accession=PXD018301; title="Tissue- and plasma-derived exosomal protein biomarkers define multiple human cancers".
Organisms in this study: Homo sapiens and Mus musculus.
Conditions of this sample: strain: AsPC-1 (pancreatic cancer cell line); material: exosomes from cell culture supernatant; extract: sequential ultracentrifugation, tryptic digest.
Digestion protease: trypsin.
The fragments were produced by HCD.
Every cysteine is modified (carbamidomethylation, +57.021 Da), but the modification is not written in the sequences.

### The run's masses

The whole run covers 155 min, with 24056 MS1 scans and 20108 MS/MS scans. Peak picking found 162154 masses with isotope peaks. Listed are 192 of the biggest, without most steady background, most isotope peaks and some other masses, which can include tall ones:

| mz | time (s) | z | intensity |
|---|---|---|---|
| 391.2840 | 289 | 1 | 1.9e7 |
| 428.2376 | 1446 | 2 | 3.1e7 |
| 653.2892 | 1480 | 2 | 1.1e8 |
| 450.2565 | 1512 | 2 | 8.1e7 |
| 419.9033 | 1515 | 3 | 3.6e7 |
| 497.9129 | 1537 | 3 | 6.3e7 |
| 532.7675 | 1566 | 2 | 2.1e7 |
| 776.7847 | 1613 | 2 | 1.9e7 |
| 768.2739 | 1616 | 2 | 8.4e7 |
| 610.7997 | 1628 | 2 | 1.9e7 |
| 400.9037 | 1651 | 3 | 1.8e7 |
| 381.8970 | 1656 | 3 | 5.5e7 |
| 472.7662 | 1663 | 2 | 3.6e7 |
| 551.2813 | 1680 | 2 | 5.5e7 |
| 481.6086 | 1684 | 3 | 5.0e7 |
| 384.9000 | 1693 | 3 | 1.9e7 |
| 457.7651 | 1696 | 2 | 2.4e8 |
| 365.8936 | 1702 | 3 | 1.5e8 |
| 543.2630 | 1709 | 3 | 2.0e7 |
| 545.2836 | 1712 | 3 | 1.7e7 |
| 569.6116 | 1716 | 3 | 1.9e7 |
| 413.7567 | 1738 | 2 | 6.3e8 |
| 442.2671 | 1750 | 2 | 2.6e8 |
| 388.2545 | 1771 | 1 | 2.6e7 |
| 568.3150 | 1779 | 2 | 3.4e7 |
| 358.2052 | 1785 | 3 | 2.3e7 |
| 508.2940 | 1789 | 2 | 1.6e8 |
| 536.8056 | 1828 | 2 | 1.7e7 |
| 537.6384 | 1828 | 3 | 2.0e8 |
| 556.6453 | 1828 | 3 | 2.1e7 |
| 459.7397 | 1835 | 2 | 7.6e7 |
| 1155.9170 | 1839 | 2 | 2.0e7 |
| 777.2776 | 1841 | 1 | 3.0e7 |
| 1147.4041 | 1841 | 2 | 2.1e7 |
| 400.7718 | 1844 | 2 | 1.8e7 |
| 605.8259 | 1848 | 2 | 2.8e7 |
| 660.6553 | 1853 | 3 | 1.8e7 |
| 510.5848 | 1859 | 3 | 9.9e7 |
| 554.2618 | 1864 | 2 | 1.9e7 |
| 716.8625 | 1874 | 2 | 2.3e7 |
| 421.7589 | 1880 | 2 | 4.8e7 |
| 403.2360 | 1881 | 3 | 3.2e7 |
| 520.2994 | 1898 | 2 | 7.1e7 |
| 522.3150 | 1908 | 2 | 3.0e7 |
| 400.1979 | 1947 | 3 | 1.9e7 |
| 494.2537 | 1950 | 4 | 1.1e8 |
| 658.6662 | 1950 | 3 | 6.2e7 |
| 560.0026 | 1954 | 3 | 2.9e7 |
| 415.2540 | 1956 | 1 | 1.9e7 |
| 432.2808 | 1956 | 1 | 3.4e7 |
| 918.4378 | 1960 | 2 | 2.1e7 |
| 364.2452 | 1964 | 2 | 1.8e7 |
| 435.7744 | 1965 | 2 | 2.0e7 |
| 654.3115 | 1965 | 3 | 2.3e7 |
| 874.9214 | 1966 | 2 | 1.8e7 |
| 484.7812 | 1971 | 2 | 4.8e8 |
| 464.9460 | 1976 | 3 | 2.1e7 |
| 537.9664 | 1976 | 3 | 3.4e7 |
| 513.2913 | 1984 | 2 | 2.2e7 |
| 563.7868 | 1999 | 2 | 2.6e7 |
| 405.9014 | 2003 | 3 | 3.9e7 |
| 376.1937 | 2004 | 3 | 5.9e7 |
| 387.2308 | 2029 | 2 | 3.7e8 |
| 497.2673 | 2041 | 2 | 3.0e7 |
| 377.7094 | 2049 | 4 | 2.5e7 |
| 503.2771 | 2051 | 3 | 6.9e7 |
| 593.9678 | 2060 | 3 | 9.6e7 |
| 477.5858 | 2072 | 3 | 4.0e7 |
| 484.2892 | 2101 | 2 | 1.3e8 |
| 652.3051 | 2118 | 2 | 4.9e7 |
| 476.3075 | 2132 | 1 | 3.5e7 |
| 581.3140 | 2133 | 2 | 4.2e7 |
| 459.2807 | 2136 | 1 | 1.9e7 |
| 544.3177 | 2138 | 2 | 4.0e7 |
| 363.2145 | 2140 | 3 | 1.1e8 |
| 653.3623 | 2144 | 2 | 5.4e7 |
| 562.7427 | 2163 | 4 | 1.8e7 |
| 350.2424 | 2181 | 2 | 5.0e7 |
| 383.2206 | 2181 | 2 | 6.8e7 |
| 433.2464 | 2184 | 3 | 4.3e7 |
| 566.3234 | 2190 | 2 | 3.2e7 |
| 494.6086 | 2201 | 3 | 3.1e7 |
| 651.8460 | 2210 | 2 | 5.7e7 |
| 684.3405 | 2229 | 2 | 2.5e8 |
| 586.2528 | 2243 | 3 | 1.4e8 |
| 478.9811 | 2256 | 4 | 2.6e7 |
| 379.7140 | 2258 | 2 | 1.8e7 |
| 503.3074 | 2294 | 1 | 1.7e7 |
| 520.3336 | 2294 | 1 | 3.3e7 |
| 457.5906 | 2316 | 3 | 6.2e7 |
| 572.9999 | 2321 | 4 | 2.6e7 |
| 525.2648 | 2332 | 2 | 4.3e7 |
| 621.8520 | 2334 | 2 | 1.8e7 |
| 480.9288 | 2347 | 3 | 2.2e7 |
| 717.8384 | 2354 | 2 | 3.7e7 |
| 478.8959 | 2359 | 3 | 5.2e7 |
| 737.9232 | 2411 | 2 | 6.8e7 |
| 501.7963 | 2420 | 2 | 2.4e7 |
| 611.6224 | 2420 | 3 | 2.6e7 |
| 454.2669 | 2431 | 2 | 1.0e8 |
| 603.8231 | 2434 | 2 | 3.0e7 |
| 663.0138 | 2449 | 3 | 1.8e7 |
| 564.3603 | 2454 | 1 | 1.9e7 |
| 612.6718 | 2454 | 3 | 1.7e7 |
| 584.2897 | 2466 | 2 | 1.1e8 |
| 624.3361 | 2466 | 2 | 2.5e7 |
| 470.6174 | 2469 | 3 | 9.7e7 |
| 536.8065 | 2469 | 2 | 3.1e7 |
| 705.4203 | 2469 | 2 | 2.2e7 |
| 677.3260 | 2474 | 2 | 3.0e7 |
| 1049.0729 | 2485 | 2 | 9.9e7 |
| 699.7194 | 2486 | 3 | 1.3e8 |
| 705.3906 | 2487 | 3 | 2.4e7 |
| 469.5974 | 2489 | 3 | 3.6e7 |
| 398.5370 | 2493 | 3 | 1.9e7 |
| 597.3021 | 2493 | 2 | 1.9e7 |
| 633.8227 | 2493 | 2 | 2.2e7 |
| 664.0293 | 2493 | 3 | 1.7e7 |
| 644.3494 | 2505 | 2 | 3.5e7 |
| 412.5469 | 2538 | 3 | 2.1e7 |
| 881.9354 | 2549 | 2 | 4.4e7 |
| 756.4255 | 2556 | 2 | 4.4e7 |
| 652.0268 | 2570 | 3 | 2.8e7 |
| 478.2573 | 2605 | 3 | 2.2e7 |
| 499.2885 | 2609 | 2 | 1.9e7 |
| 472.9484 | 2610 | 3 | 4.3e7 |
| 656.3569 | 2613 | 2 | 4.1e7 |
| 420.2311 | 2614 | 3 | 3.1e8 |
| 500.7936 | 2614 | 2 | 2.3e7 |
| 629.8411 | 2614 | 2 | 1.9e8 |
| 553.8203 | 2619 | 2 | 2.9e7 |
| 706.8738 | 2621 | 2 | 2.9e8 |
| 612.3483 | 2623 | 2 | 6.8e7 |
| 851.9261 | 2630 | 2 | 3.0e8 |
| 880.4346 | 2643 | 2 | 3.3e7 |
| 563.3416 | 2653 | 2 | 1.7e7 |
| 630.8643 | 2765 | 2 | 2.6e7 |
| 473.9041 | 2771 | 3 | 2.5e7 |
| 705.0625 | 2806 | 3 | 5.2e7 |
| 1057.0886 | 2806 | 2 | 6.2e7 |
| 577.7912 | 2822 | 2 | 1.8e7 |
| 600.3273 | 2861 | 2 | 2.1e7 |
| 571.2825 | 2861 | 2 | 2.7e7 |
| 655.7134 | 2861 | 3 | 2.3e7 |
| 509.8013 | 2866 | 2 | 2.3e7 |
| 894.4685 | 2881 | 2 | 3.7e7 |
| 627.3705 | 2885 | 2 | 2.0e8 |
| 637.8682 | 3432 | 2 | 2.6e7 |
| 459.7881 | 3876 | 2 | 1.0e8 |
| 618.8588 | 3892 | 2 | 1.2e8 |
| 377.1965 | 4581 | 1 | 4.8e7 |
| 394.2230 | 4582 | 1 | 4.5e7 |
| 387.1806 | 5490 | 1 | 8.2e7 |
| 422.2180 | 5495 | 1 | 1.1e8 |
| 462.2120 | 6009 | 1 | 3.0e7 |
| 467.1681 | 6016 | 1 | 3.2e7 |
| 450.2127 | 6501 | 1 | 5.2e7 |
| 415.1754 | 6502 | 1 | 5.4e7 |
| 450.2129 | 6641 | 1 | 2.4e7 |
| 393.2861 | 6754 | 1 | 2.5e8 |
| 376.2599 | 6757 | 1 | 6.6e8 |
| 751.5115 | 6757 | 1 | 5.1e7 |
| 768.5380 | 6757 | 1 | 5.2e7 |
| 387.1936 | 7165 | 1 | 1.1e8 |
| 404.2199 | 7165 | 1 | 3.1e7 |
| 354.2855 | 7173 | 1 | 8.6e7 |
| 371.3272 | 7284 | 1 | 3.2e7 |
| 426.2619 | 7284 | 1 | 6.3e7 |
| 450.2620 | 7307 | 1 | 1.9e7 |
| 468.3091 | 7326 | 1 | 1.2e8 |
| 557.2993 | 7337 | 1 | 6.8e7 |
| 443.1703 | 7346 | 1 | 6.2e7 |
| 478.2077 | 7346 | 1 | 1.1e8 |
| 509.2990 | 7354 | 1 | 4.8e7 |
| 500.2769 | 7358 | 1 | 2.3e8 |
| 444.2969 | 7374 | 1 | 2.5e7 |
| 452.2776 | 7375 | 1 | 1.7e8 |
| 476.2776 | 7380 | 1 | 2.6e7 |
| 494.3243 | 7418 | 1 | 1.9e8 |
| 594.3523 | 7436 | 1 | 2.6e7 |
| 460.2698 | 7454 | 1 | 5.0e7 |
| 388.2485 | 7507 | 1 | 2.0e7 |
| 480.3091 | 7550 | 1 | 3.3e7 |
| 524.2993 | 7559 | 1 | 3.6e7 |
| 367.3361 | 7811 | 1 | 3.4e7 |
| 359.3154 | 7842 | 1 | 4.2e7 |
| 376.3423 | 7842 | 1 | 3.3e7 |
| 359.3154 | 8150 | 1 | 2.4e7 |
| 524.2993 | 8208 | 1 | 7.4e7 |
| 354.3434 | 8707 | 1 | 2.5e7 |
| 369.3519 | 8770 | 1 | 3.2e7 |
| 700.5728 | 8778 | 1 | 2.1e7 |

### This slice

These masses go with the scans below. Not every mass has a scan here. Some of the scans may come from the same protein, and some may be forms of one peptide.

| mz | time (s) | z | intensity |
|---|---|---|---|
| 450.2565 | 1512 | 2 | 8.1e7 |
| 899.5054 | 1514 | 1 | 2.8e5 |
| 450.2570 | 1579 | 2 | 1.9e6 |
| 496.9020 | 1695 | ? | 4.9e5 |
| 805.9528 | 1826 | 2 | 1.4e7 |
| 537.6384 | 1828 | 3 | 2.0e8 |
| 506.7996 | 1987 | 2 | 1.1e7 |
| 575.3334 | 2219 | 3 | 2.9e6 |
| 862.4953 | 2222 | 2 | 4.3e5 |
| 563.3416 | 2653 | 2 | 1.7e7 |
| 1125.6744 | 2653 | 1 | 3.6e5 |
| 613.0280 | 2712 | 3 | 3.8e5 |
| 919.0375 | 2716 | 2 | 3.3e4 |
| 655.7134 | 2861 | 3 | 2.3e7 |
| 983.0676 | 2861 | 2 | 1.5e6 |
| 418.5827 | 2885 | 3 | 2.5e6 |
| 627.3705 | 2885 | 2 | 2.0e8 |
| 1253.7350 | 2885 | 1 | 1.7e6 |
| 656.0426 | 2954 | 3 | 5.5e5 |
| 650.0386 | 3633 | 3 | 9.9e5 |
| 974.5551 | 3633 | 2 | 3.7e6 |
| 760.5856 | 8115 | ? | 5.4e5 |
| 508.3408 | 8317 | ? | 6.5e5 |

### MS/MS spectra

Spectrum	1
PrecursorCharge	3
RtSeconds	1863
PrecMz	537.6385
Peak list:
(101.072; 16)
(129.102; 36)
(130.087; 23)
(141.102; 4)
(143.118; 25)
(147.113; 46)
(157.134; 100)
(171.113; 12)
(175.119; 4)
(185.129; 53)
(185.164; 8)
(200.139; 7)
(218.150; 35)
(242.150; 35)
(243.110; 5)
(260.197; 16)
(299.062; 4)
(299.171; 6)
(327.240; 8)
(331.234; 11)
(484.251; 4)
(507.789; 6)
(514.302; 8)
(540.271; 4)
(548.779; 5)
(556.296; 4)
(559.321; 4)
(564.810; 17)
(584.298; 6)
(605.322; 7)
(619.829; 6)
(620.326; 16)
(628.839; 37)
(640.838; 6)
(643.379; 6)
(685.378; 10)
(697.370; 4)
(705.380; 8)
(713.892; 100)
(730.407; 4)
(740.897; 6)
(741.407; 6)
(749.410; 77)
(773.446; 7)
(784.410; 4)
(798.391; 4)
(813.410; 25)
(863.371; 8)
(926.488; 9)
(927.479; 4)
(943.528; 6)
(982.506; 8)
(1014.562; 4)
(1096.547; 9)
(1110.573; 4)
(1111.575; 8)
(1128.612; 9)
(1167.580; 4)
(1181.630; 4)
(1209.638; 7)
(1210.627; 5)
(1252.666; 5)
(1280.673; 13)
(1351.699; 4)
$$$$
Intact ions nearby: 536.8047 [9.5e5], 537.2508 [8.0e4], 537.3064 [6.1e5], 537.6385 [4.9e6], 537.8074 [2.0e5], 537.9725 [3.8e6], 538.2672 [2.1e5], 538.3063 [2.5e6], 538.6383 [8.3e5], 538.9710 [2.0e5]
Call: LAGLQNAGRSPTNLAK
Posterior probability: 99%
Protein: Gag-Pol polyprotein (Q1KYL9, Mus musculus)
Annotated peaks: 157.134 = a2, 713.892 = y14^2+, 749.410 = y15^2+, 185.129 = b2, 147.113 = y1, 628.839 = y12^2+, 129.102 = y1-H2O, 218.150 = y2, 242.150 = b3, 143.118 = internal-GL-CO, 130.087 = y1-NH3, 564.810 = y11^2+, 101.072 = imm Q, 620.326 = y12-NH3^2+, 1280.673 = b13, 171.113 = internal-GL, 331.234 = y3, 685.378 = y13^2+, 1128.612 = y11, 705.380 = y14-NH3^2+, 200.139 = y2-H2O, 640.838 = b13^2+, 507.789 = y10^2+, 643.379 = y6, 619.829 = y12-H2O^2+, 299.171 = internal-GLQ, 740.897 = y15-NH3^2+, 943.528 = y9, 243.110 = internal-QN, 1014.562 = y10, 556.296 = y11-NH3^2+, 730.407 = y7

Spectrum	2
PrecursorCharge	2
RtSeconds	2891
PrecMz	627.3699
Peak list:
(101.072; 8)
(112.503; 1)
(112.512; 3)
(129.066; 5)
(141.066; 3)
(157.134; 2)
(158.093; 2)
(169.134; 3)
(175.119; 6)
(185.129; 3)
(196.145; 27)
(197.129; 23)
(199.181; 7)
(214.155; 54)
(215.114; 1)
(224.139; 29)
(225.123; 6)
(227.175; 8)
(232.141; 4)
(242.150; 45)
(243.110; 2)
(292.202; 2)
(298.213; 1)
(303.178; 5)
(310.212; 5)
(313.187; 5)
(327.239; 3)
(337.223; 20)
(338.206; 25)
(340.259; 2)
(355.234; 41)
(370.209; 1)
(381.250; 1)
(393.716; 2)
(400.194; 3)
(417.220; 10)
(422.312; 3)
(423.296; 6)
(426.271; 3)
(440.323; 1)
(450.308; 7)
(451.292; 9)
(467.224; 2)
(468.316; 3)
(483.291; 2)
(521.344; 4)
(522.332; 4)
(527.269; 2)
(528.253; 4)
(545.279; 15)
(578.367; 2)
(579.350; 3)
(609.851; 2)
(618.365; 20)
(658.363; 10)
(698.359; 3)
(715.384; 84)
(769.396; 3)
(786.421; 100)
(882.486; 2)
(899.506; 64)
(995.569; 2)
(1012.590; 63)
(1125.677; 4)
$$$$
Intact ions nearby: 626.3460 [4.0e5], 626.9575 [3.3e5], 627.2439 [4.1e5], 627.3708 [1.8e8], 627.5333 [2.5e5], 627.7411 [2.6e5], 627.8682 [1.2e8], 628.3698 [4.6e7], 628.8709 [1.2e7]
Call: QLLLAGLQNAGR
Posterior probability: 99%
Protein: Gag-Pol polyprotein (Q1KYL9, Mus musculus)
Annotated peaks: 786.421 = y8, 715.384 = y7, 899.506 = y9, 1012.590 = y10, 214.155 = a2, 242.150 = b2, 355.234 = b3, 224.139 = b2-H2O, 338.206 = b3-NH3, 337.223 = b3-H2O, 618.365 = prec-H2O^2+, 545.279 = y5, 658.363 = y6, 417.220 = y4, 451.292 = b4-NH3, 227.175 = internal-LL, 101.072 = a1, 199.181 = internal-LL-CO, 450.308 = b4-H2O, 225.123 = b2-NH3, 175.119 = y1, 129.066 = internal-AG, 303.178 = y3, 1125.677 = y11, 521.344 = b5-H2O, 232.141 = y2, 528.253 = y5-NH3, 522.332 = b5-NH3, 769.396 = y8-NH3, 698.359 = y7-NH3, 468.316 = b4, 327.239 = a3, 400.194 = y4-NH3, 185.129 = internal-LA, 579.350 = b6-NH3, 158.093 = y1-NH3, 882.486 = y9-NH3, 995.569 = y10-NH3, 578.367 = b6-H2O, 340.259 = internal-LLL, 157.134 = internal-LA-CO, 393.716 = y8^2+, 243.110 = internal-QN, 215.114 = y2-NH3, 370.209 = internal-AGLQ, 298.213 = internal-LLA, 440.323 = a4

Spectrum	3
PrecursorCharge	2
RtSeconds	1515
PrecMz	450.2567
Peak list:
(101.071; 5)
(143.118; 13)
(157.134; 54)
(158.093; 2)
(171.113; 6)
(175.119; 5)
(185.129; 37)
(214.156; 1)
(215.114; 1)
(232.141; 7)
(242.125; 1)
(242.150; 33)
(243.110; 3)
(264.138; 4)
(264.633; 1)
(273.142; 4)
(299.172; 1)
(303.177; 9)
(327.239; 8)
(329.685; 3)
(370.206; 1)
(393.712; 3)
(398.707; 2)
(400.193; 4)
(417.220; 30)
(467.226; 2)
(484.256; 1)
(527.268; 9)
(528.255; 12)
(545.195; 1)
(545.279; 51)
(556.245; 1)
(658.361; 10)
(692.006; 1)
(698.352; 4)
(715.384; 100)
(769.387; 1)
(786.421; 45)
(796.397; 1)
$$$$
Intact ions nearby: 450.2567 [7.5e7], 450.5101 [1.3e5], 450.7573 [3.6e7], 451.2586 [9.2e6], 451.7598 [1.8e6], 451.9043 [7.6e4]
Relative to scan 2, the neutral mass is about 354.23 Da lighter. Shared peaks include that scan's y2, y3, y4, y5, y6, y7, y8 and y8^2+.
Call: LAGLQNAGR
Posterior probability: 99%
Protein: Gag-Pol polyprotein (Q1KYL9, Mus musculus)
Annotated peaks: 715.384 = y7, 157.134 = a2, 545.279 = y5, 786.421 = y8, 185.129 = b2, 242.150 = b3, 417.220 = y4, 143.118 = internal-GL-CO, 528.255 = y5-NH3, 658.361 = y6, 303.177 = y3, 232.141 = y2, 171.113 = internal-GL, 175.119 = y1, 101.071 = imm Q, 698.352 = y7-NH3, 273.142 = y5^2+, 400.193 = y4-NH3, 329.685 = y6^2+, 393.712 = y8^2+, 243.110 = internal-QN, 158.093 = y1-NH3, 370.206 = internal-AGLQ, 769.387 = y8-NH3, 299.172 = internal-GLQ, 215.114 = y2-NH3, 214.156 = a3, 264.633 = y5-NH3^2+

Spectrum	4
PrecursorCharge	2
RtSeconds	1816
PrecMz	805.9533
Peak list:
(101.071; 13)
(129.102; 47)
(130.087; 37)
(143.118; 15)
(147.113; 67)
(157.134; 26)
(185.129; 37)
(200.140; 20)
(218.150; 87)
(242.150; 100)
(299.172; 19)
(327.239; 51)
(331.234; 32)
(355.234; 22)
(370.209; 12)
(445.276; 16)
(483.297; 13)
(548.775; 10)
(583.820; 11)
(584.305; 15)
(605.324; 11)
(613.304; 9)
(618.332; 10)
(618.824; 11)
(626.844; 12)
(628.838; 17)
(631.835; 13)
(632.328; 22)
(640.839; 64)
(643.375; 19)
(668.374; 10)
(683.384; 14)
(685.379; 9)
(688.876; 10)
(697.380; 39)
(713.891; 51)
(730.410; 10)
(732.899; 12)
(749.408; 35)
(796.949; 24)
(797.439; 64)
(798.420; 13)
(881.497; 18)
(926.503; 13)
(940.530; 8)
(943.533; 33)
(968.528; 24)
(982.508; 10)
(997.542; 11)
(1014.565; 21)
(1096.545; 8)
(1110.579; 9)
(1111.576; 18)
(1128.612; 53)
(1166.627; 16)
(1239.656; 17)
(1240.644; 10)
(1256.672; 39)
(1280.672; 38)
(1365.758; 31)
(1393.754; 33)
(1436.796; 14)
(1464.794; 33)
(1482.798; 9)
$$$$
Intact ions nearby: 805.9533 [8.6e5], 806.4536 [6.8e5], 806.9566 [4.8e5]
Same neutral mass as scan 1, in a different charge state. Recurring here: scan 1's y7, y9, y10, y11, y12^2+, y13^2+, y14^2+ and y15^2+.
Call: LAGLQNAGRSPTNLAK
Posterior probability: 99%
Protein: Gag-Pol polyprotein (Q1KYL9, Mus musculus)
Annotated peaks: 242.150 = b3, 218.150 = y2, 147.113 = y1, 797.439 = prec-NH3^2+, 640.839 = b13^2+, 1128.612 = y11, 327.239 = a4, 713.891 = y14^2+, 129.102 = y1-H2O, 1256.672 = y12, 697.380 = b14^2+, 1280.672 = b13, 130.087 = y1-NH3, 185.129 = b2, 749.408 = y15^2+, 1464.794 = b15, 943.533 = y9, 1393.754 = b14, 331.234 = y3, 1365.758 = a14, 157.134 = a2, 968.528 = b10, 796.949 = prec-H2O^2+, 632.328 = b13-NH3^2+, 355.234 = b4, 1014.565 = y10, 200.140 = y2-H2O, 299.172 = internal-GLQ, 643.375 = y6, 1111.576 = y11-NH3, 881.497 = b9, 628.838 = y12^2+, 1166.627 = b12, 445.276 = y4, 1436.796 = a15, 926.503 = y9-NH3, 631.835 = b13-H2O^2+, 483.297 = b5, 101.071 = imm Q, 370.209 = internal-AGLQ, 732.899 = b15^2+, 583.820 = b12^2+, 997.542 = y10-NH3, 730.410 = y7, 668.374 = b7, 685.379 = y13^2+, 940.530 = a10

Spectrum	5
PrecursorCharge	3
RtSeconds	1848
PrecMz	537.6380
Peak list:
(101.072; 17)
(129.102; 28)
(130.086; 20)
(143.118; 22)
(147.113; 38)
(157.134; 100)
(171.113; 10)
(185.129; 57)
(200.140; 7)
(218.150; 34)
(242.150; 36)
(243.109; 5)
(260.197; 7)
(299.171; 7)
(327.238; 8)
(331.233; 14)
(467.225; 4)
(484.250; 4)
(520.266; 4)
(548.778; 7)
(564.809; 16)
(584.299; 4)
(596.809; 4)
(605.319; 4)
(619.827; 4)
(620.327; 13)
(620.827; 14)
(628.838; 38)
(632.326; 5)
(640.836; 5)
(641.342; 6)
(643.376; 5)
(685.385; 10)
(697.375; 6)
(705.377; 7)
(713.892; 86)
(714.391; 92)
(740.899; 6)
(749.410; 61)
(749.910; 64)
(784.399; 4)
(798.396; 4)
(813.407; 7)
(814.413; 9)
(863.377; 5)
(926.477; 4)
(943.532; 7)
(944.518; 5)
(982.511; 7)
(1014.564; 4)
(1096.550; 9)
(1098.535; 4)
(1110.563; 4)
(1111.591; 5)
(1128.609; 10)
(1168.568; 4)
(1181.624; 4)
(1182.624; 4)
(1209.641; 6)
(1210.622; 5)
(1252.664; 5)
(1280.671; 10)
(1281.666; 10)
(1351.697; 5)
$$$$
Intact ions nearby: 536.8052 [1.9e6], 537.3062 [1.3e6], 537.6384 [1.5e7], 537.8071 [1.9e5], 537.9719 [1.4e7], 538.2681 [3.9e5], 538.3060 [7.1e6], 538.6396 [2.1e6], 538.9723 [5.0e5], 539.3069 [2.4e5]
Same neutral mass as scan 4, at another charge. The peaks in common include that scan's y6, y9, y10, y11, y12^2+, y13^2+, y14^2+ and y15^2+.
Call: LAGLQNAGRSPTNLAK
Posterior probability: 99%
Protein: Gag-Pol polyprotein (Q1KYL9, Mus musculus)
Annotated peaks: 157.134 = a2, 714.391 = y14^2+ M+1, 713.892 = y14^2+, 749.910 = y15^2+ M+1, 749.410 = y15^2+, 185.129 = b2, 147.113 = y1, 628.838 = y12^2+, 242.150 = b3, 218.150 = y2, 129.102 = y1-H2O, 143.118 = internal-GL-CO, 130.086 = y1-NH3, 101.072 = imm Q, 564.809 = y11^2+, 620.827 = y12-NH3^2+ M+1, 331.233 = y3, 620.327 = y12-NH3^2+, 1281.666 = b13 M+1, 1280.671 = b13, 171.113 = internal-GL, 1128.609 = y11, 685.385 = y13^2+, 705.377 = y14-NH3^2+, 200.140 = y2-H2O, 943.532 = y9, 299.171 = internal-GLQ, 740.899 = y15-NH3^2+, 697.375 = b14^2+, 641.342 = b13^2+ M+1, 1111.591 = y11-NH3, 643.376 = y6, 243.109 = internal-QN, 640.836 = b13^2+, 632.326 = b13-NH3^2+, 619.827 = y12-H2O^2+, 1014.564 = y10

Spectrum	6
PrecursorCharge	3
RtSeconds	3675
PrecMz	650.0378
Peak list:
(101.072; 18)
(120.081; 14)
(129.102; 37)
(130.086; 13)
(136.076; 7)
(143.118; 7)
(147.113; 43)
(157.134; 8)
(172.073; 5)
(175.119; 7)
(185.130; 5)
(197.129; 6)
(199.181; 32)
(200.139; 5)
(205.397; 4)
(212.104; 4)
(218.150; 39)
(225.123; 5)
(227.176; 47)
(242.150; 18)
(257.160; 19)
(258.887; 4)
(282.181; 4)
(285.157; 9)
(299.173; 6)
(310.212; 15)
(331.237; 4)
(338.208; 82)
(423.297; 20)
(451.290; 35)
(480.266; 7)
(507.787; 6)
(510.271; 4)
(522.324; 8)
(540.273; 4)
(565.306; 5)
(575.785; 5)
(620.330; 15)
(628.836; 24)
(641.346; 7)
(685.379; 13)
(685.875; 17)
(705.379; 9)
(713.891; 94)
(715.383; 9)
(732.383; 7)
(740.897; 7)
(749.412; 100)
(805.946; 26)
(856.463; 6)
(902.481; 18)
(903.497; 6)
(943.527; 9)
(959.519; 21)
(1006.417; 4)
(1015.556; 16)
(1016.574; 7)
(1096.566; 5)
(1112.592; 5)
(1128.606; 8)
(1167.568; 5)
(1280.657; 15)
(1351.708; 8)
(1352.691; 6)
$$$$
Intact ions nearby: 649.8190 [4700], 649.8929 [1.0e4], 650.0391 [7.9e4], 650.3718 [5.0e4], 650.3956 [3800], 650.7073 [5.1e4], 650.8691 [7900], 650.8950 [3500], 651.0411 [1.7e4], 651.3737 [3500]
Compared with scan 1, the neutral mass is about 337.20 Da heavier. Recurring here: scan 1's y3, y9, y10^2+, y11, y12^2+, y13^2+, y14^2+ and y15^2+. Moved by the same mass: scan 1's b2 to 522.324 (b5 here).
Call: (pyro)-QLLLAGLQNAGRSPTNLAK
Posterior probability: 99%
Protein: Gag-Pol polyprotein (Q1KYL9, Mus musculus)
Annotated peaks: 749.412 = y15^2+, 713.891 = y14^2+, 338.208 = b3, 227.176 = internal-LL, 147.113 = y1, 218.150 = y2, 129.102 = y1-H2O, 451.290 = b4, 199.181 = internal-LL-CO, 805.946 = y16^2+, 628.836 = y12^2+, 423.297 = a4, 101.072 = imm Q, 242.150 = internal-LQ, 685.875 = y13^2+ M+1, 620.330 = y12-NH3^2+, 310.212 = a3, 685.379 = y13^2+, 130.086 = y1-NH3, 943.527 = y9, 705.379 = y14-NH3^2+, 157.134 = internal-LA-CO, 1128.606 = y11, 522.324 = b5, 740.897 = y15-NH3^2+, 197.129 = a2, 299.173 = internal-GLQ, 507.787 = y10^2+, 200.139 = y2-H2O, 225.123 = b2, 185.130 = internal-LA, 331.237 = y3

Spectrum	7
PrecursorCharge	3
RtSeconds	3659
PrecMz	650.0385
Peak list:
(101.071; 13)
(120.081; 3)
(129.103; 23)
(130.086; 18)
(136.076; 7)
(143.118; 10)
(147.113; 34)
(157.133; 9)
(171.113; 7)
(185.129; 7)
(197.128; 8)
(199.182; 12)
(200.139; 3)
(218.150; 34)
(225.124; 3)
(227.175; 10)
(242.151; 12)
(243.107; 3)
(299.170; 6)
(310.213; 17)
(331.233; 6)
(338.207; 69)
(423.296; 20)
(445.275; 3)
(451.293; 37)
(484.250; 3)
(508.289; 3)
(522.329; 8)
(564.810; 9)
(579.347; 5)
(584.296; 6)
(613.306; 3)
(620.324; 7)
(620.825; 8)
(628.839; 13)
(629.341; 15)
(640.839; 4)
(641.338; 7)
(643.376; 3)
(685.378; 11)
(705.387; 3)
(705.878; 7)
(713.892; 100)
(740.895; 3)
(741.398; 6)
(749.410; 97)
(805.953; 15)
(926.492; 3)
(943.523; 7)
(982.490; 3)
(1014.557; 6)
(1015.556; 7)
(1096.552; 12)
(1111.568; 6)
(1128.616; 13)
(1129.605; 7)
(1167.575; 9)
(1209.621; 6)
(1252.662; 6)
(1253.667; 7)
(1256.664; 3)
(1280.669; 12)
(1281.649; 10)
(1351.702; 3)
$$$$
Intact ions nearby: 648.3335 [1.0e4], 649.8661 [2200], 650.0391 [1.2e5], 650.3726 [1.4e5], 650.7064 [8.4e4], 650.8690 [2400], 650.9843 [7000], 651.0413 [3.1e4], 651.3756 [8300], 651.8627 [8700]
The same precursor as scan 6 and at about the same time. The peaks in common include that scan's y3, y9, y11, y12^2+, y13^2+, y14^2+, y15^2+ and y16^2+.
Call: (pyro)-QLLLAGLQNAGRSPTNLAK
Posterior probability: 99%
Protein: Gag-Pol polyprotein (Q1KYL9, Mus musculus)
Annotated peaks: 713.892 = y14^2+, 749.410 = y15^2+, 338.207 = b3, 451.293 = b4, 218.150 = y2, 147.113 = y1, 129.103 = y1-H2O, 423.296 = a4, 130.086 = y1-NH3, 310.213 = a3, 629.341 = y12^2+ M+1, 805.953 = y16^2+, 101.071 = imm Q, 1128.616 = y11, 628.839 = y12^2+, 242.151 = internal-LQ, 199.182 = internal-LL-CO, 685.378 = y13^2+, 227.175 = internal-LL, 143.118 = internal-GL-CO, 564.810 = y11^2+, 157.133 = internal-LA-CO, 197.128 = a2, 522.329 = b5, 620.825 = y12-NH3^2+ M+1, 185.129 = internal-LA, 943.523 = y9, 620.324 = y12-NH3^2+, 171.113 = internal-GL, 299.170 = internal-GLQ, 331.233 = y3, 1014.557 = y10, 579.347 = b6, 200.139 = y2-H2O, 740.895 = y15-NH3^2+, 1256.664 = y12, 225.124 = b2, 705.387 = y14-NH3^2+, 243.107 = internal-QN, 445.275 = y4, 643.376 = y6

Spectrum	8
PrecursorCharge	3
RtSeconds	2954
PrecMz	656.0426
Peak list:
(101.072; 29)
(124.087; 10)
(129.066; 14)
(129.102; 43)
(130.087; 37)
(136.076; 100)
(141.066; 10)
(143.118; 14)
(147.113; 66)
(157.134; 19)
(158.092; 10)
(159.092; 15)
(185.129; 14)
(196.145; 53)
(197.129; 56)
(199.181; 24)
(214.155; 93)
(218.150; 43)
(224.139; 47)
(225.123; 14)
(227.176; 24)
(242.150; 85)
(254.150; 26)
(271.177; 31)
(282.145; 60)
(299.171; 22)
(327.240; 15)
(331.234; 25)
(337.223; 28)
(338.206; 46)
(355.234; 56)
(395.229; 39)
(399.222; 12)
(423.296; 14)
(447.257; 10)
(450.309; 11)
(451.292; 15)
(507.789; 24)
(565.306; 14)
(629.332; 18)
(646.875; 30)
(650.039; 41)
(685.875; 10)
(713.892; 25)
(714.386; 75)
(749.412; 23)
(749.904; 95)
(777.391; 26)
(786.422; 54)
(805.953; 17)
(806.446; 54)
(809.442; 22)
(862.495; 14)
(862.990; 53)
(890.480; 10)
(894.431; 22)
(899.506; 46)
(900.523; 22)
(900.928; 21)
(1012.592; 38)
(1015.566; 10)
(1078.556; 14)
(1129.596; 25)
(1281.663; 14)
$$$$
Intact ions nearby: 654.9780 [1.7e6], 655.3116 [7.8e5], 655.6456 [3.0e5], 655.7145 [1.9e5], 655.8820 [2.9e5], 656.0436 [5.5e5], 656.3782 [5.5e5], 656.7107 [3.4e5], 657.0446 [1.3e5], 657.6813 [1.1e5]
Against scan 7, the neutral mass is about 18.01 Da heavier. Shared peaks include that scan's y1, y2 and y3.
Call: QLLLAGLQN(deam)AGRSPTNLAK
Posterior probability: 65%
Also possible: QLLLAGLQNAGRSPTN(deam)LAK (30%)
Protein: Gag-Pol polyprotein (Q1KYL9, Mus musculus)
Annotated peaks (best match): 749.904 = y15^2+, 214.155 = a2, 242.150 = b2, 714.386 = y14^2+, 147.113 = y1, 355.234 = b3, 806.446 = y16^2+, 862.990 = y17^2+, 224.139 = b2-H2O, 338.206 = b3-NH3, 218.150 = y2, 129.102 = y1-H2O, 650.039 = prec-H2O^3+, 130.087 = y1-NH3, 101.072 = a1, 337.223 = b3-H2O, 331.234 = y3, 1129.596 = y11, 227.176 = internal-LL, 199.181 = internal-LL-CO, 507.789 = y10^2+, 299.171 = internal-GLQ, 809.442 = b16-H2O^2+, 157.134 = internal-LA-CO, 629.332 = y12^2+, 327.240 = a3, 451.292 = b4-NH3, 185.129 = internal-LA, 565.306 = y11^2+, 129.066 = internal-AG, 225.123 = b2-NH3, 450.309 = b4-H2O, 685.875 = y13^2+

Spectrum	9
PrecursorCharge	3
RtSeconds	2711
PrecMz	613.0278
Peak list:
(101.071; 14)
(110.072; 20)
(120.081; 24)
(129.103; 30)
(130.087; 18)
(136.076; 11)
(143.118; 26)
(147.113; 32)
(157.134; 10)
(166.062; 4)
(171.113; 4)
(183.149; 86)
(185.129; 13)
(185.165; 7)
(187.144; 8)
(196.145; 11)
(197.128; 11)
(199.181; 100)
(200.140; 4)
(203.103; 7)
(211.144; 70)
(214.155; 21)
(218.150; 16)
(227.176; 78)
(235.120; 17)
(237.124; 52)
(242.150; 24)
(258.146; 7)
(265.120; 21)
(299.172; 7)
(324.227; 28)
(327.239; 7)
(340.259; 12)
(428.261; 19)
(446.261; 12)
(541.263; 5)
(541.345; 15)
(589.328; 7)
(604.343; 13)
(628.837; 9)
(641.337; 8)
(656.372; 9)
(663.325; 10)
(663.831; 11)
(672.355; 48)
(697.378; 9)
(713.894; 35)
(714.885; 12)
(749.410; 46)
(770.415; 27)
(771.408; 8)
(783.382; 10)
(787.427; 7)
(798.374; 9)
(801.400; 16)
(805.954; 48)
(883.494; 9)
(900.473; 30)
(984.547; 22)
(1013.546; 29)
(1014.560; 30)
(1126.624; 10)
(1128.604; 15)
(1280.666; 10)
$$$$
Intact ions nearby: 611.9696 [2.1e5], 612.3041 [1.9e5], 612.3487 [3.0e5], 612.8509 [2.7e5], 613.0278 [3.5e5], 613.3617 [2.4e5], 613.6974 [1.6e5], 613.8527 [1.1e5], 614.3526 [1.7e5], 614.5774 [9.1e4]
Compared with scan 1, this peptide measures about 226.17 Da heavier. Shared peaks include scan 1's y1, y2, y10, y11, y12^2+, y14^2+ and y15^2+.
Call: LLLAGLQNAGRSPTNLAK
Posterior probability: 90%
Protein: Gag-Pol polyprotein (Q1KYL9, Mus musculus)
Annotated peaks: 199.181 = a2, 227.176 = b2, 805.954 = y16^2+, 749.410 = y15^2+, 713.894 = y14^2+, 147.113 = y1, 1014.560 = y10, 129.103 = y1-H2O, 242.150 = internal-LAG, 130.087 = y1-NH3, 218.150 = y2, 1128.604 = y11, 101.071 = imm Q, 340.259 = b3, 628.837 = y12^2+, 299.172 = internal-GLQ, 589.328 = b12-NH3^2+, 200.140 = y2-H2O

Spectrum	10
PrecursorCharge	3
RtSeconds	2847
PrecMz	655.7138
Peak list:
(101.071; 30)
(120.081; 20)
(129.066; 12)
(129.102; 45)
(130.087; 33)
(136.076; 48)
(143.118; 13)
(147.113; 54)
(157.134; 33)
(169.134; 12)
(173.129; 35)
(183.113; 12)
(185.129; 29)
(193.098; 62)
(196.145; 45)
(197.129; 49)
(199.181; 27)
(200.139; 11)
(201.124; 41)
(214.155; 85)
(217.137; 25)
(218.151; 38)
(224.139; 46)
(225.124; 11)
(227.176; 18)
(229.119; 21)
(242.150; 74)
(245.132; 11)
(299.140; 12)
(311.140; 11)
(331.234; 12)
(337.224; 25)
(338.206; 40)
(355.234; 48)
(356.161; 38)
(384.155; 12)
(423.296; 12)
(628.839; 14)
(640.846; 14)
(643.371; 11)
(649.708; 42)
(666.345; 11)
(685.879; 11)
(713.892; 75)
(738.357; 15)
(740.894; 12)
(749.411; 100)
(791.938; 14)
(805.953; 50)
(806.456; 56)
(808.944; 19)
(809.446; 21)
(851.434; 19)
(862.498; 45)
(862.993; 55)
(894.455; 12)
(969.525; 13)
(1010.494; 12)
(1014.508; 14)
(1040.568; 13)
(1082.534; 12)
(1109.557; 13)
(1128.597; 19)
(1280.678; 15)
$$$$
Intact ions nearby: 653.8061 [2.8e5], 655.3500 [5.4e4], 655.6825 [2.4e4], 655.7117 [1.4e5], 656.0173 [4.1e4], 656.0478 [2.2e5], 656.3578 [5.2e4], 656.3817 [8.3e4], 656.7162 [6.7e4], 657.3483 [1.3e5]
Against scan 7, the neutral mass is about 17.03 Da heavier. The peaks in common include scan 7's y1, y2, y3, y6, y12^2+, y14^2+, y15^2+ and y16^2+. Shifted by that mass: scan 7's b2 to 242.150, b3 to 355.234.
Call: QLLLAGLQNAGRSPTNLAK
Posterior probability: 99%
Protein: Gag-Pol polyprotein (Q1KYL9, Mus musculus)
Annotated peaks: 749.411 = y15^2+, 214.155 = a2, 713.892 = y14^2+, 242.150 = b2, 806.456 = y16^2+ M+1, 862.993 = y17^2+ M+1, 147.113 = y1, 805.953 = y16^2+, 355.234 = b3, 224.139 = b2-H2O, 862.498 = y17^2+, 129.102 = y1-H2O, 649.708 = prec-H2O^3+, 201.124 = y2-NH3, 338.206 = b3-NH3, 218.151 = y2, 130.087 = y1-NH3, 157.134 = internal-LA-CO, 101.071 = a1, 185.129 = internal-LA, 199.181 = internal-LL-CO, 337.224 = b3-H2O, 809.446 = b16-NH3^2+, 808.944 = b16-H2O^2+, 227.176 = internal-LL, 628.839 = y12^2+, 129.066 = internal-AG, 740.894 = y15-NH3^2+, 331.234 = y3, 200.139 = y2-H2O, 225.124 = b2-NH3, 643.371 = y6

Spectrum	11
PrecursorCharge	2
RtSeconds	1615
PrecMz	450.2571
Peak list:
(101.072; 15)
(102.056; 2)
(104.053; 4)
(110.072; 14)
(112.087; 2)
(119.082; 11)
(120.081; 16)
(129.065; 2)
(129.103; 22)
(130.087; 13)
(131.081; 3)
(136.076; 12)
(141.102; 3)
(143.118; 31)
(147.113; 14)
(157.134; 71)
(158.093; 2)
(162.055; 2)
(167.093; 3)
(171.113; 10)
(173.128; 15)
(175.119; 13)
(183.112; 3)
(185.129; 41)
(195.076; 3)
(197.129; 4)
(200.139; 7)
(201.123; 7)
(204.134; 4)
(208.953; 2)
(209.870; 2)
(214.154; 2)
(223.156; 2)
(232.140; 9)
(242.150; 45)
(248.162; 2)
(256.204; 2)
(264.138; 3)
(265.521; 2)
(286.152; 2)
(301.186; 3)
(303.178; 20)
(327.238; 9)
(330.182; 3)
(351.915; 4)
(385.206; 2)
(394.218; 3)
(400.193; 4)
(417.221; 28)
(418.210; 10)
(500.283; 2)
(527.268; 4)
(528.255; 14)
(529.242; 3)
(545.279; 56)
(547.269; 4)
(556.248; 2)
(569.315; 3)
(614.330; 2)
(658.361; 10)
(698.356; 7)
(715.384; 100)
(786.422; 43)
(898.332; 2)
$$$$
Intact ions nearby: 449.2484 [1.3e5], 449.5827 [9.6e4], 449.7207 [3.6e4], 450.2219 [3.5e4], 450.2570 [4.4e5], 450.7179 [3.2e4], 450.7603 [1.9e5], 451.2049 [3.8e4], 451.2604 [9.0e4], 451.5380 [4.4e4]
Same precursor as scan 3, but 2 min later. Recurring here: that scan's y1, y2, y3, y4, y5, y6, y7 and y8.
Call: LAGLQNAGR
Posterior probability: 99%
Protein: Gag-Pol polyprotein (Q1KYL9, Mus musculus)
Annotated peaks: 715.384 = y7, 157.134 = a2, 545.279 = y5, 242.150 = b3, 786.422 = y8, 185.129 = b2, 143.118 = internal-GL-CO, 417.221 = y4, 303.178 = y3, 101.072 = imm Q, 528.255 = y5-NH3, 175.119 = y1, 658.361 = y6, 171.113 = internal-GL, 232.140 = y2, 698.356 = y7-NH3, 400.193 = y4-NH3, 158.093 = y1-NH3, 112.087 = imm R-NH3, 214.154 = a3, 286.152 = y3-NH3, 129.065 = internal-AG

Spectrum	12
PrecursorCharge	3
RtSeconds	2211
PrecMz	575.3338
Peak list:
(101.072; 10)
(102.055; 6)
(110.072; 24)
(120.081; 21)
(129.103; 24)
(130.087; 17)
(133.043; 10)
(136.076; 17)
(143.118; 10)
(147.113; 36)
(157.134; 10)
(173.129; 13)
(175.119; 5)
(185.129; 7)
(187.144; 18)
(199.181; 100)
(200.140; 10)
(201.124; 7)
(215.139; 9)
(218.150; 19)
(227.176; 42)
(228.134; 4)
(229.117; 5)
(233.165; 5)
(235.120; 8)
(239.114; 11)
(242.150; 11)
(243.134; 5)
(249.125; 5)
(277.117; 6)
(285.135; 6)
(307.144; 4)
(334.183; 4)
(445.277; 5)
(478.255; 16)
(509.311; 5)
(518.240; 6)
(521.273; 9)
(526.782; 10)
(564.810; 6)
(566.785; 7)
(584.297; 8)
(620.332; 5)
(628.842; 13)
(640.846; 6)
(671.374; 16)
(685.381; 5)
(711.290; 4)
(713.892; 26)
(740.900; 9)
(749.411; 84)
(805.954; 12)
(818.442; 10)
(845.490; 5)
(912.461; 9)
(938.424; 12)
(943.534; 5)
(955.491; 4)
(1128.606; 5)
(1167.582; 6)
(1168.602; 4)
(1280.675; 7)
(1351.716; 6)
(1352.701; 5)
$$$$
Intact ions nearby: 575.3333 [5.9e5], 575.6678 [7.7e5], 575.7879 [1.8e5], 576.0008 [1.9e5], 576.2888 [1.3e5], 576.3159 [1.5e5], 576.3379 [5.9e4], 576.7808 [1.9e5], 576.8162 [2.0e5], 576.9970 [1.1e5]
Relative to scan 9, the neutral mass is about 113.08 Da lighter. Recurring here: that scan's b2, y1, y2, y11, y12^2+, y14^2+, y15^2+ and y16^2+.
Call: LLAGLQNAGRSPTNLAK
Posterior probability: 99%
Protein: Gag-Pol polyprotein (Q1KYL9, Mus musculus)
Annotated peaks: 199.181 = a2, 749.411 = y15^2+, 227.176 = b2, 147.113 = y1, 713.892 = y14^2+, 129.103 = y1-H2O, 218.150 = y2, 130.087 = y1-NH3, 628.842 = y12^2+, 805.954 = y16^2+, 242.150 = internal-LQ, 200.140 = y2-H2O, 101.072 = imm Q, 157.134 = internal-LA-CO, 740.900 = y15-NH3^2+, 185.129 = internal-LA, 201.124 = y2-NH3, 564.810 = y11^2+, 943.534 = y9, 1128.606 = y11, 685.381 = y13^2+, 445.277 = y4, 620.332 = y12-NH3^2+, 228.134 = internal-NL

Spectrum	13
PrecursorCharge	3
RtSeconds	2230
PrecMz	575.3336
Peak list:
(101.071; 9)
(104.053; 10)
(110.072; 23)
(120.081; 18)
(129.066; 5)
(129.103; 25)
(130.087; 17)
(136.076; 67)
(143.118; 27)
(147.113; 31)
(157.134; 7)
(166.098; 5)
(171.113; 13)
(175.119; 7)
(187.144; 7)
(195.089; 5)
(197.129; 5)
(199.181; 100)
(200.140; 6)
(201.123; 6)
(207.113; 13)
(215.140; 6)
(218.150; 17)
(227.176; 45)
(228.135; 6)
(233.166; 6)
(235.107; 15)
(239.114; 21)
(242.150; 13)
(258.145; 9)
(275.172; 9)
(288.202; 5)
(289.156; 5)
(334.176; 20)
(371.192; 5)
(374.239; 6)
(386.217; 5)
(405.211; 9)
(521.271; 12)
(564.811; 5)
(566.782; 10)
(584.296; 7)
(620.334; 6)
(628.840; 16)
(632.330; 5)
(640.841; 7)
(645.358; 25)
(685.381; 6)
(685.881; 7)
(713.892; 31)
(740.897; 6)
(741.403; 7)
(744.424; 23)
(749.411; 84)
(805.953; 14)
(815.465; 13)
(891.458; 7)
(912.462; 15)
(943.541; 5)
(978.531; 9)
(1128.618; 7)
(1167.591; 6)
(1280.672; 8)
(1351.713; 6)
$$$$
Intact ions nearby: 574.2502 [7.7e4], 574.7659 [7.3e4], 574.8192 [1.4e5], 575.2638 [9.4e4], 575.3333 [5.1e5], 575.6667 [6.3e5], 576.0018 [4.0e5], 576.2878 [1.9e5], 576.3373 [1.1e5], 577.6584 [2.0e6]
Same precursor as scan 12 and at about the same time. The peaks in common include that scan's y9, y11, y11^2+, y12^2+, y13^2+, y14^2+, y15^2+ and y16^2+.
Call: LLAGLQNAGRSPTNLAK
Posterior probability: 99%
Protein: Gag-Pol polyprotein (Q1KYL9, Mus musculus)
Annotated peaks: 199.181 = a2, 749.411 = y15^2+, 227.176 = b2, 713.892 = y14^2+, 147.113 = y1, 143.118 = internal-GL-CO, 129.103 = y1-H2O, 130.087 = y1-NH3, 218.150 = y2, 628.840 = y12^2+, 805.953 = y16^2+, 242.150 = internal-LQ, 171.113 = internal-GL, 101.071 = imm Q, 741.403 = y15-NH3^2+ M+1, 685.881 = y13^2+ M+1, 1128.618 = y11, 200.140 = y2-H2O, 228.135 = internal-NL, 685.381 = y13^2+, 740.897 = y15-NH3^2+, 201.123 = y2-NH3, 564.811 = y11^2+, 943.541 = y9, 129.066 = internal-AG

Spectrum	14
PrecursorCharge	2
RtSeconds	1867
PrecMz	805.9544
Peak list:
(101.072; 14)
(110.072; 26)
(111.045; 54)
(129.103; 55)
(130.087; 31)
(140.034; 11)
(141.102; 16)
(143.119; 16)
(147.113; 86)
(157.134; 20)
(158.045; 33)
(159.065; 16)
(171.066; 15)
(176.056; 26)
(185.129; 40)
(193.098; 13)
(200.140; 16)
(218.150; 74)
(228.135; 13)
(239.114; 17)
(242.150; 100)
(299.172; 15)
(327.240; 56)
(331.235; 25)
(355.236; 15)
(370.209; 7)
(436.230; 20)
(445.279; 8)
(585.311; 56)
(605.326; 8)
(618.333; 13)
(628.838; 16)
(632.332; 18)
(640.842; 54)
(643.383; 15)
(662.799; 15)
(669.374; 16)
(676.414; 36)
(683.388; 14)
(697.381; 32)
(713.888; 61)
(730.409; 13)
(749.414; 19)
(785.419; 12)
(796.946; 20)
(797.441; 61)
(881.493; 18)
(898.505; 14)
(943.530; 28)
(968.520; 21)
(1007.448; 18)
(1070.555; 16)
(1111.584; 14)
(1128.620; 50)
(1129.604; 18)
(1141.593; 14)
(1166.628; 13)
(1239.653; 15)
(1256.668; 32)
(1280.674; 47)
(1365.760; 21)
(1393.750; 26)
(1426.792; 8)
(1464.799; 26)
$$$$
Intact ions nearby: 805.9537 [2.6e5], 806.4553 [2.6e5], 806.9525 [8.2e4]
Same neutral mass as scan 1, in a different charge state and at about the same time. Shared peaks include that scan's y3, y6, y7, y9, y11, y12^2+, y14^2+ and y15^2+.
Call: LAGLQNAGRSPTNLAK
Posterior probability: 99%
Protein: Gag-Pol polyprotein (Q1KYL9, Mus musculus)
Annotated peaks: 242.150 = b3, 147.113 = y1, 218.150 = y2, 713.888 = y14^2+, 797.441 = prec-NH3^2+, 327.240 = a4, 129.103 = y1-H2O, 640.842 = b13^2+, 1128.620 = y11, 1280.674 = b13, 185.129 = b2, 697.381 = b14^2+, 1256.668 = y12, 130.087 = y1-NH3, 943.530 = y9, 1464.799 = b15, 1393.750 = b14, 331.235 = y3, 968.520 = b10, 1365.760 = a14, 157.134 = a2, 796.946 = prec-H2O^2+, 749.414 = y15^2+, 632.332 = b13-NH3^2+, 881.493 = b9, 628.838 = y12^2+, 200.140 = y2-H2O, 1239.653 = y12-NH3, 643.383 = y6, 299.172 = internal-GLQ, 355.236 = b4, 101.072 = imm Q, 1111.584 = y11-NH3, 730.409 = y7, 228.135 = internal-NL, 1166.628 = b12, 445.279 = y4, 1426.792 = y14, 370.209 = internal-AGLQ

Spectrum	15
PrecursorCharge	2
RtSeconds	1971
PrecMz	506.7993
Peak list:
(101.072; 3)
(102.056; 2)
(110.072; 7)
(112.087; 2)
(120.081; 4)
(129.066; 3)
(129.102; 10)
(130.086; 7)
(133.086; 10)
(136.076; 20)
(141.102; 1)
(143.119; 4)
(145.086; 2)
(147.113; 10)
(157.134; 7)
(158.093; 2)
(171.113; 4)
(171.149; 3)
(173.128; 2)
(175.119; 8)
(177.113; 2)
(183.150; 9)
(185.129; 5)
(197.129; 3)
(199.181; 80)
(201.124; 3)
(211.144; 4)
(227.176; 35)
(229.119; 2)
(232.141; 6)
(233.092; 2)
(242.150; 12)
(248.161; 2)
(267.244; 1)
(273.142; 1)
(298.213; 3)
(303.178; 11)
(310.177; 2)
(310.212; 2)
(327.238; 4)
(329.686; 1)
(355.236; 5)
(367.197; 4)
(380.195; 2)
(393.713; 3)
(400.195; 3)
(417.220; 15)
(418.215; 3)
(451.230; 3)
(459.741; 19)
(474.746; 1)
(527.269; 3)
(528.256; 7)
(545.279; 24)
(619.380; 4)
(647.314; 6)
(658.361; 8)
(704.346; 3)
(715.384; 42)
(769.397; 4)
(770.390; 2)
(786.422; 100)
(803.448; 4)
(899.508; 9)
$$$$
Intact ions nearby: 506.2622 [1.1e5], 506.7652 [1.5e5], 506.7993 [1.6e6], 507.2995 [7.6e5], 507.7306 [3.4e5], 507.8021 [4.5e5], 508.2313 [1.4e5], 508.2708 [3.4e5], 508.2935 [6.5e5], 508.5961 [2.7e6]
Against scan 11, this peptide measures about 113.08 Da heavier. Recurring here: that scan's y1, y2, y3, y4, y5, y6, y7 and y8. Shifted by that mass: scan 11's b2 to 298.213 (b3 here), b3 to 355.236 (b4 here).
Call: LLAGLQNAGR
Posterior probability: 99%
Protein: Gag-Pol polyprotein (Q1KYL9, Mus musculus)
Annotated peaks: 786.422 = y8, 199.181 = a2, 715.384 = y7, 227.176 = b2, 545.279 = y5, 417.220 = y4, 242.150 = internal-LQ, 303.178 = y3, 899.508 = y9, 658.361 = y6, 175.119 = y1, 157.134 = internal-LA-CO, 528.256 = y5-NH3, 232.141 = y2, 185.129 = internal-LA, 355.236 = b4, 769.397 = y8-NH3, 327.238 = a4, 143.119 = internal-GL-CO, 171.113 = internal-GL, 101.072 = imm Q, 393.713 = y8^2+, 400.195 = y4-NH3, 298.213 = b3, 129.066 = internal-AG, 158.093 = y1-NH3, 112.087 = imm R-NH3, 329.686 = y6^2+, 273.142 = y5^2+

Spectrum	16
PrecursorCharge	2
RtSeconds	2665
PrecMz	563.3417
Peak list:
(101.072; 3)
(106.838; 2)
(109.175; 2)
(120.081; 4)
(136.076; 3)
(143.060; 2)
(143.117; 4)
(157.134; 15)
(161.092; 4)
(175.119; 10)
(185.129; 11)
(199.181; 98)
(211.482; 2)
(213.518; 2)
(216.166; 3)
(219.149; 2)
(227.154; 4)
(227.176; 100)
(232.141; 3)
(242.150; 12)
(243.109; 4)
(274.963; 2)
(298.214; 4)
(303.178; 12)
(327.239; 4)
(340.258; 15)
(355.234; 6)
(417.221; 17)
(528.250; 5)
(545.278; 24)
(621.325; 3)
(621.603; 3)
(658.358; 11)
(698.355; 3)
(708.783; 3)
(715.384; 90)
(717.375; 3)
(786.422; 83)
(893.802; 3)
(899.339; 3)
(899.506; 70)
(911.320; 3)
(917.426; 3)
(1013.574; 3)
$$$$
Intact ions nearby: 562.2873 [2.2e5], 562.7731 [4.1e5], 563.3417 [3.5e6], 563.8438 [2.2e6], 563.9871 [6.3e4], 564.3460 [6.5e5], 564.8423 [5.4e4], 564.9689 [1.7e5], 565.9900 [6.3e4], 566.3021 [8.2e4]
Relative to scan 15, this peptide measures about 113.08 Da heavier. The peaks in common include scan 15's y2, y3, y4, y5, y6, y7, y8 and y9.
Call: LLLAGLQNAGR
Posterior probability: 99%
Protein: Gag-Pol polyprotein (Q1KYL9, Mus musculus)
Annotated peaks: 227.176 = b2, 199.181 = a2, 715.384 = y7, 786.422 = y8, 899.506 = y9, 545.278 = y5, 417.221 = y4, 157.134 = internal-LA-CO, 340.258 = b3, 303.178 = y3, 242.150 = internal-LQ, 658.358 = y6, 185.129 = internal-LA, 175.119 = y1, 355.234 = internal-LLAG, 528.250 = y5-NH3, 298.214 = internal-LLA, 243.109 = internal-QN, 232.141 = y2, 698.355 = y7-NH3, 101.072 = imm Q

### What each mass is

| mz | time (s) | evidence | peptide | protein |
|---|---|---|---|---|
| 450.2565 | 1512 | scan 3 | LAGLQNAGR | Gag-Pol polyprotein (Q1KYL9) |
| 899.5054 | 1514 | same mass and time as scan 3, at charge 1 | LAGLQNAGR | Gag-Pol polyprotein (Q1KYL9) |
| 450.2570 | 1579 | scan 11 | LAGLQNAGR | Gag-Pol polyprotein (Q1KYL9) |
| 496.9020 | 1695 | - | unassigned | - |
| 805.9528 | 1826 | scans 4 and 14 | LAGLQNAGRSPTNLAK | Gag-Pol polyprotein (Q1KYL9) |
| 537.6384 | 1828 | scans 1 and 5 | LAGLQNAGRSPTNLAK | Gag-Pol polyprotein (Q1KYL9) |
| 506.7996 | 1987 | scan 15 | LLAGLQNAGR | Gag-Pol polyprotein (Q1KYL9) |
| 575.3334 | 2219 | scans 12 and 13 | LLAGLQNAGRSPTNLAK | Gag-Pol polyprotein (Q1KYL9) |
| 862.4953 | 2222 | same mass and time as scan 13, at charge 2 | LLAGLQNAGRSPTNLAK | Gag-Pol polyprotein (Q1KYL9) |
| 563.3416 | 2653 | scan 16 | LLLAGLQNAGR | Gag-Pol polyprotein (Q1KYL9) |
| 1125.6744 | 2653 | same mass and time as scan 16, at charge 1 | LLLAGLQNAGR | Gag-Pol polyprotein (Q1KYL9) |
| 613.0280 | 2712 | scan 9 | LLLAGLQNAGRSPTNLAK | Gag-Pol polyprotein (Q1KYL9) |
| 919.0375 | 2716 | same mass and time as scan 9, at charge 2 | LLLAGLQNAGRSPTNLAK | Gag-Pol polyprotein (Q1KYL9) |
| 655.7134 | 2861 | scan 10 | QLLLAGLQNAGRSPTNLAK | Gag-Pol polyprotein (Q1KYL9) |
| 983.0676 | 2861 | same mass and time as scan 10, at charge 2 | QLLLAGLQNAGRSPTNLAK | Gag-Pol polyprotein (Q1KYL9) |
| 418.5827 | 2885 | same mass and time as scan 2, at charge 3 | QLLLAGLQNAGR | Gag-Pol polyprotein (Q1KYL9) |
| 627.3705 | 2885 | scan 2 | QLLLAGLQNAGR | Gag-Pol polyprotein (Q1KYL9) |
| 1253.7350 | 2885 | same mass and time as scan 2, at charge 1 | QLLLAGLQNAGR | Gag-Pol polyprotein (Q1KYL9) |
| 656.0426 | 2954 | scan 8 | QLLLAGLQN(deam)AGRSPTNLAK (site uncertain) | Gag-Pol polyprotein (Q1KYL9) |
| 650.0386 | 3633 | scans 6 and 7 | (pyro)-QLLLAGLQNAGRSPTNLAK | Gag-Pol polyprotein (Q1KYL9) |
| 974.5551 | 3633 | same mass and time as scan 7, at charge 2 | (pyro)-QLLLAGLQNAGRSPTNLAK | Gag-Pol polyprotein (Q1KYL9) |
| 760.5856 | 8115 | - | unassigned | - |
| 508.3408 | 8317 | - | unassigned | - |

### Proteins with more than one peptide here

- Scans 1, 2, 3, 4, 5, 6, 7, 8, 9, 10, 11, 12, 13, 14, 15 and 16: 8 peptides of Gag-Pol polyprotein (Q1KYL9, Mus musculus). These scans cover residues 334-352 of its 1734 residues.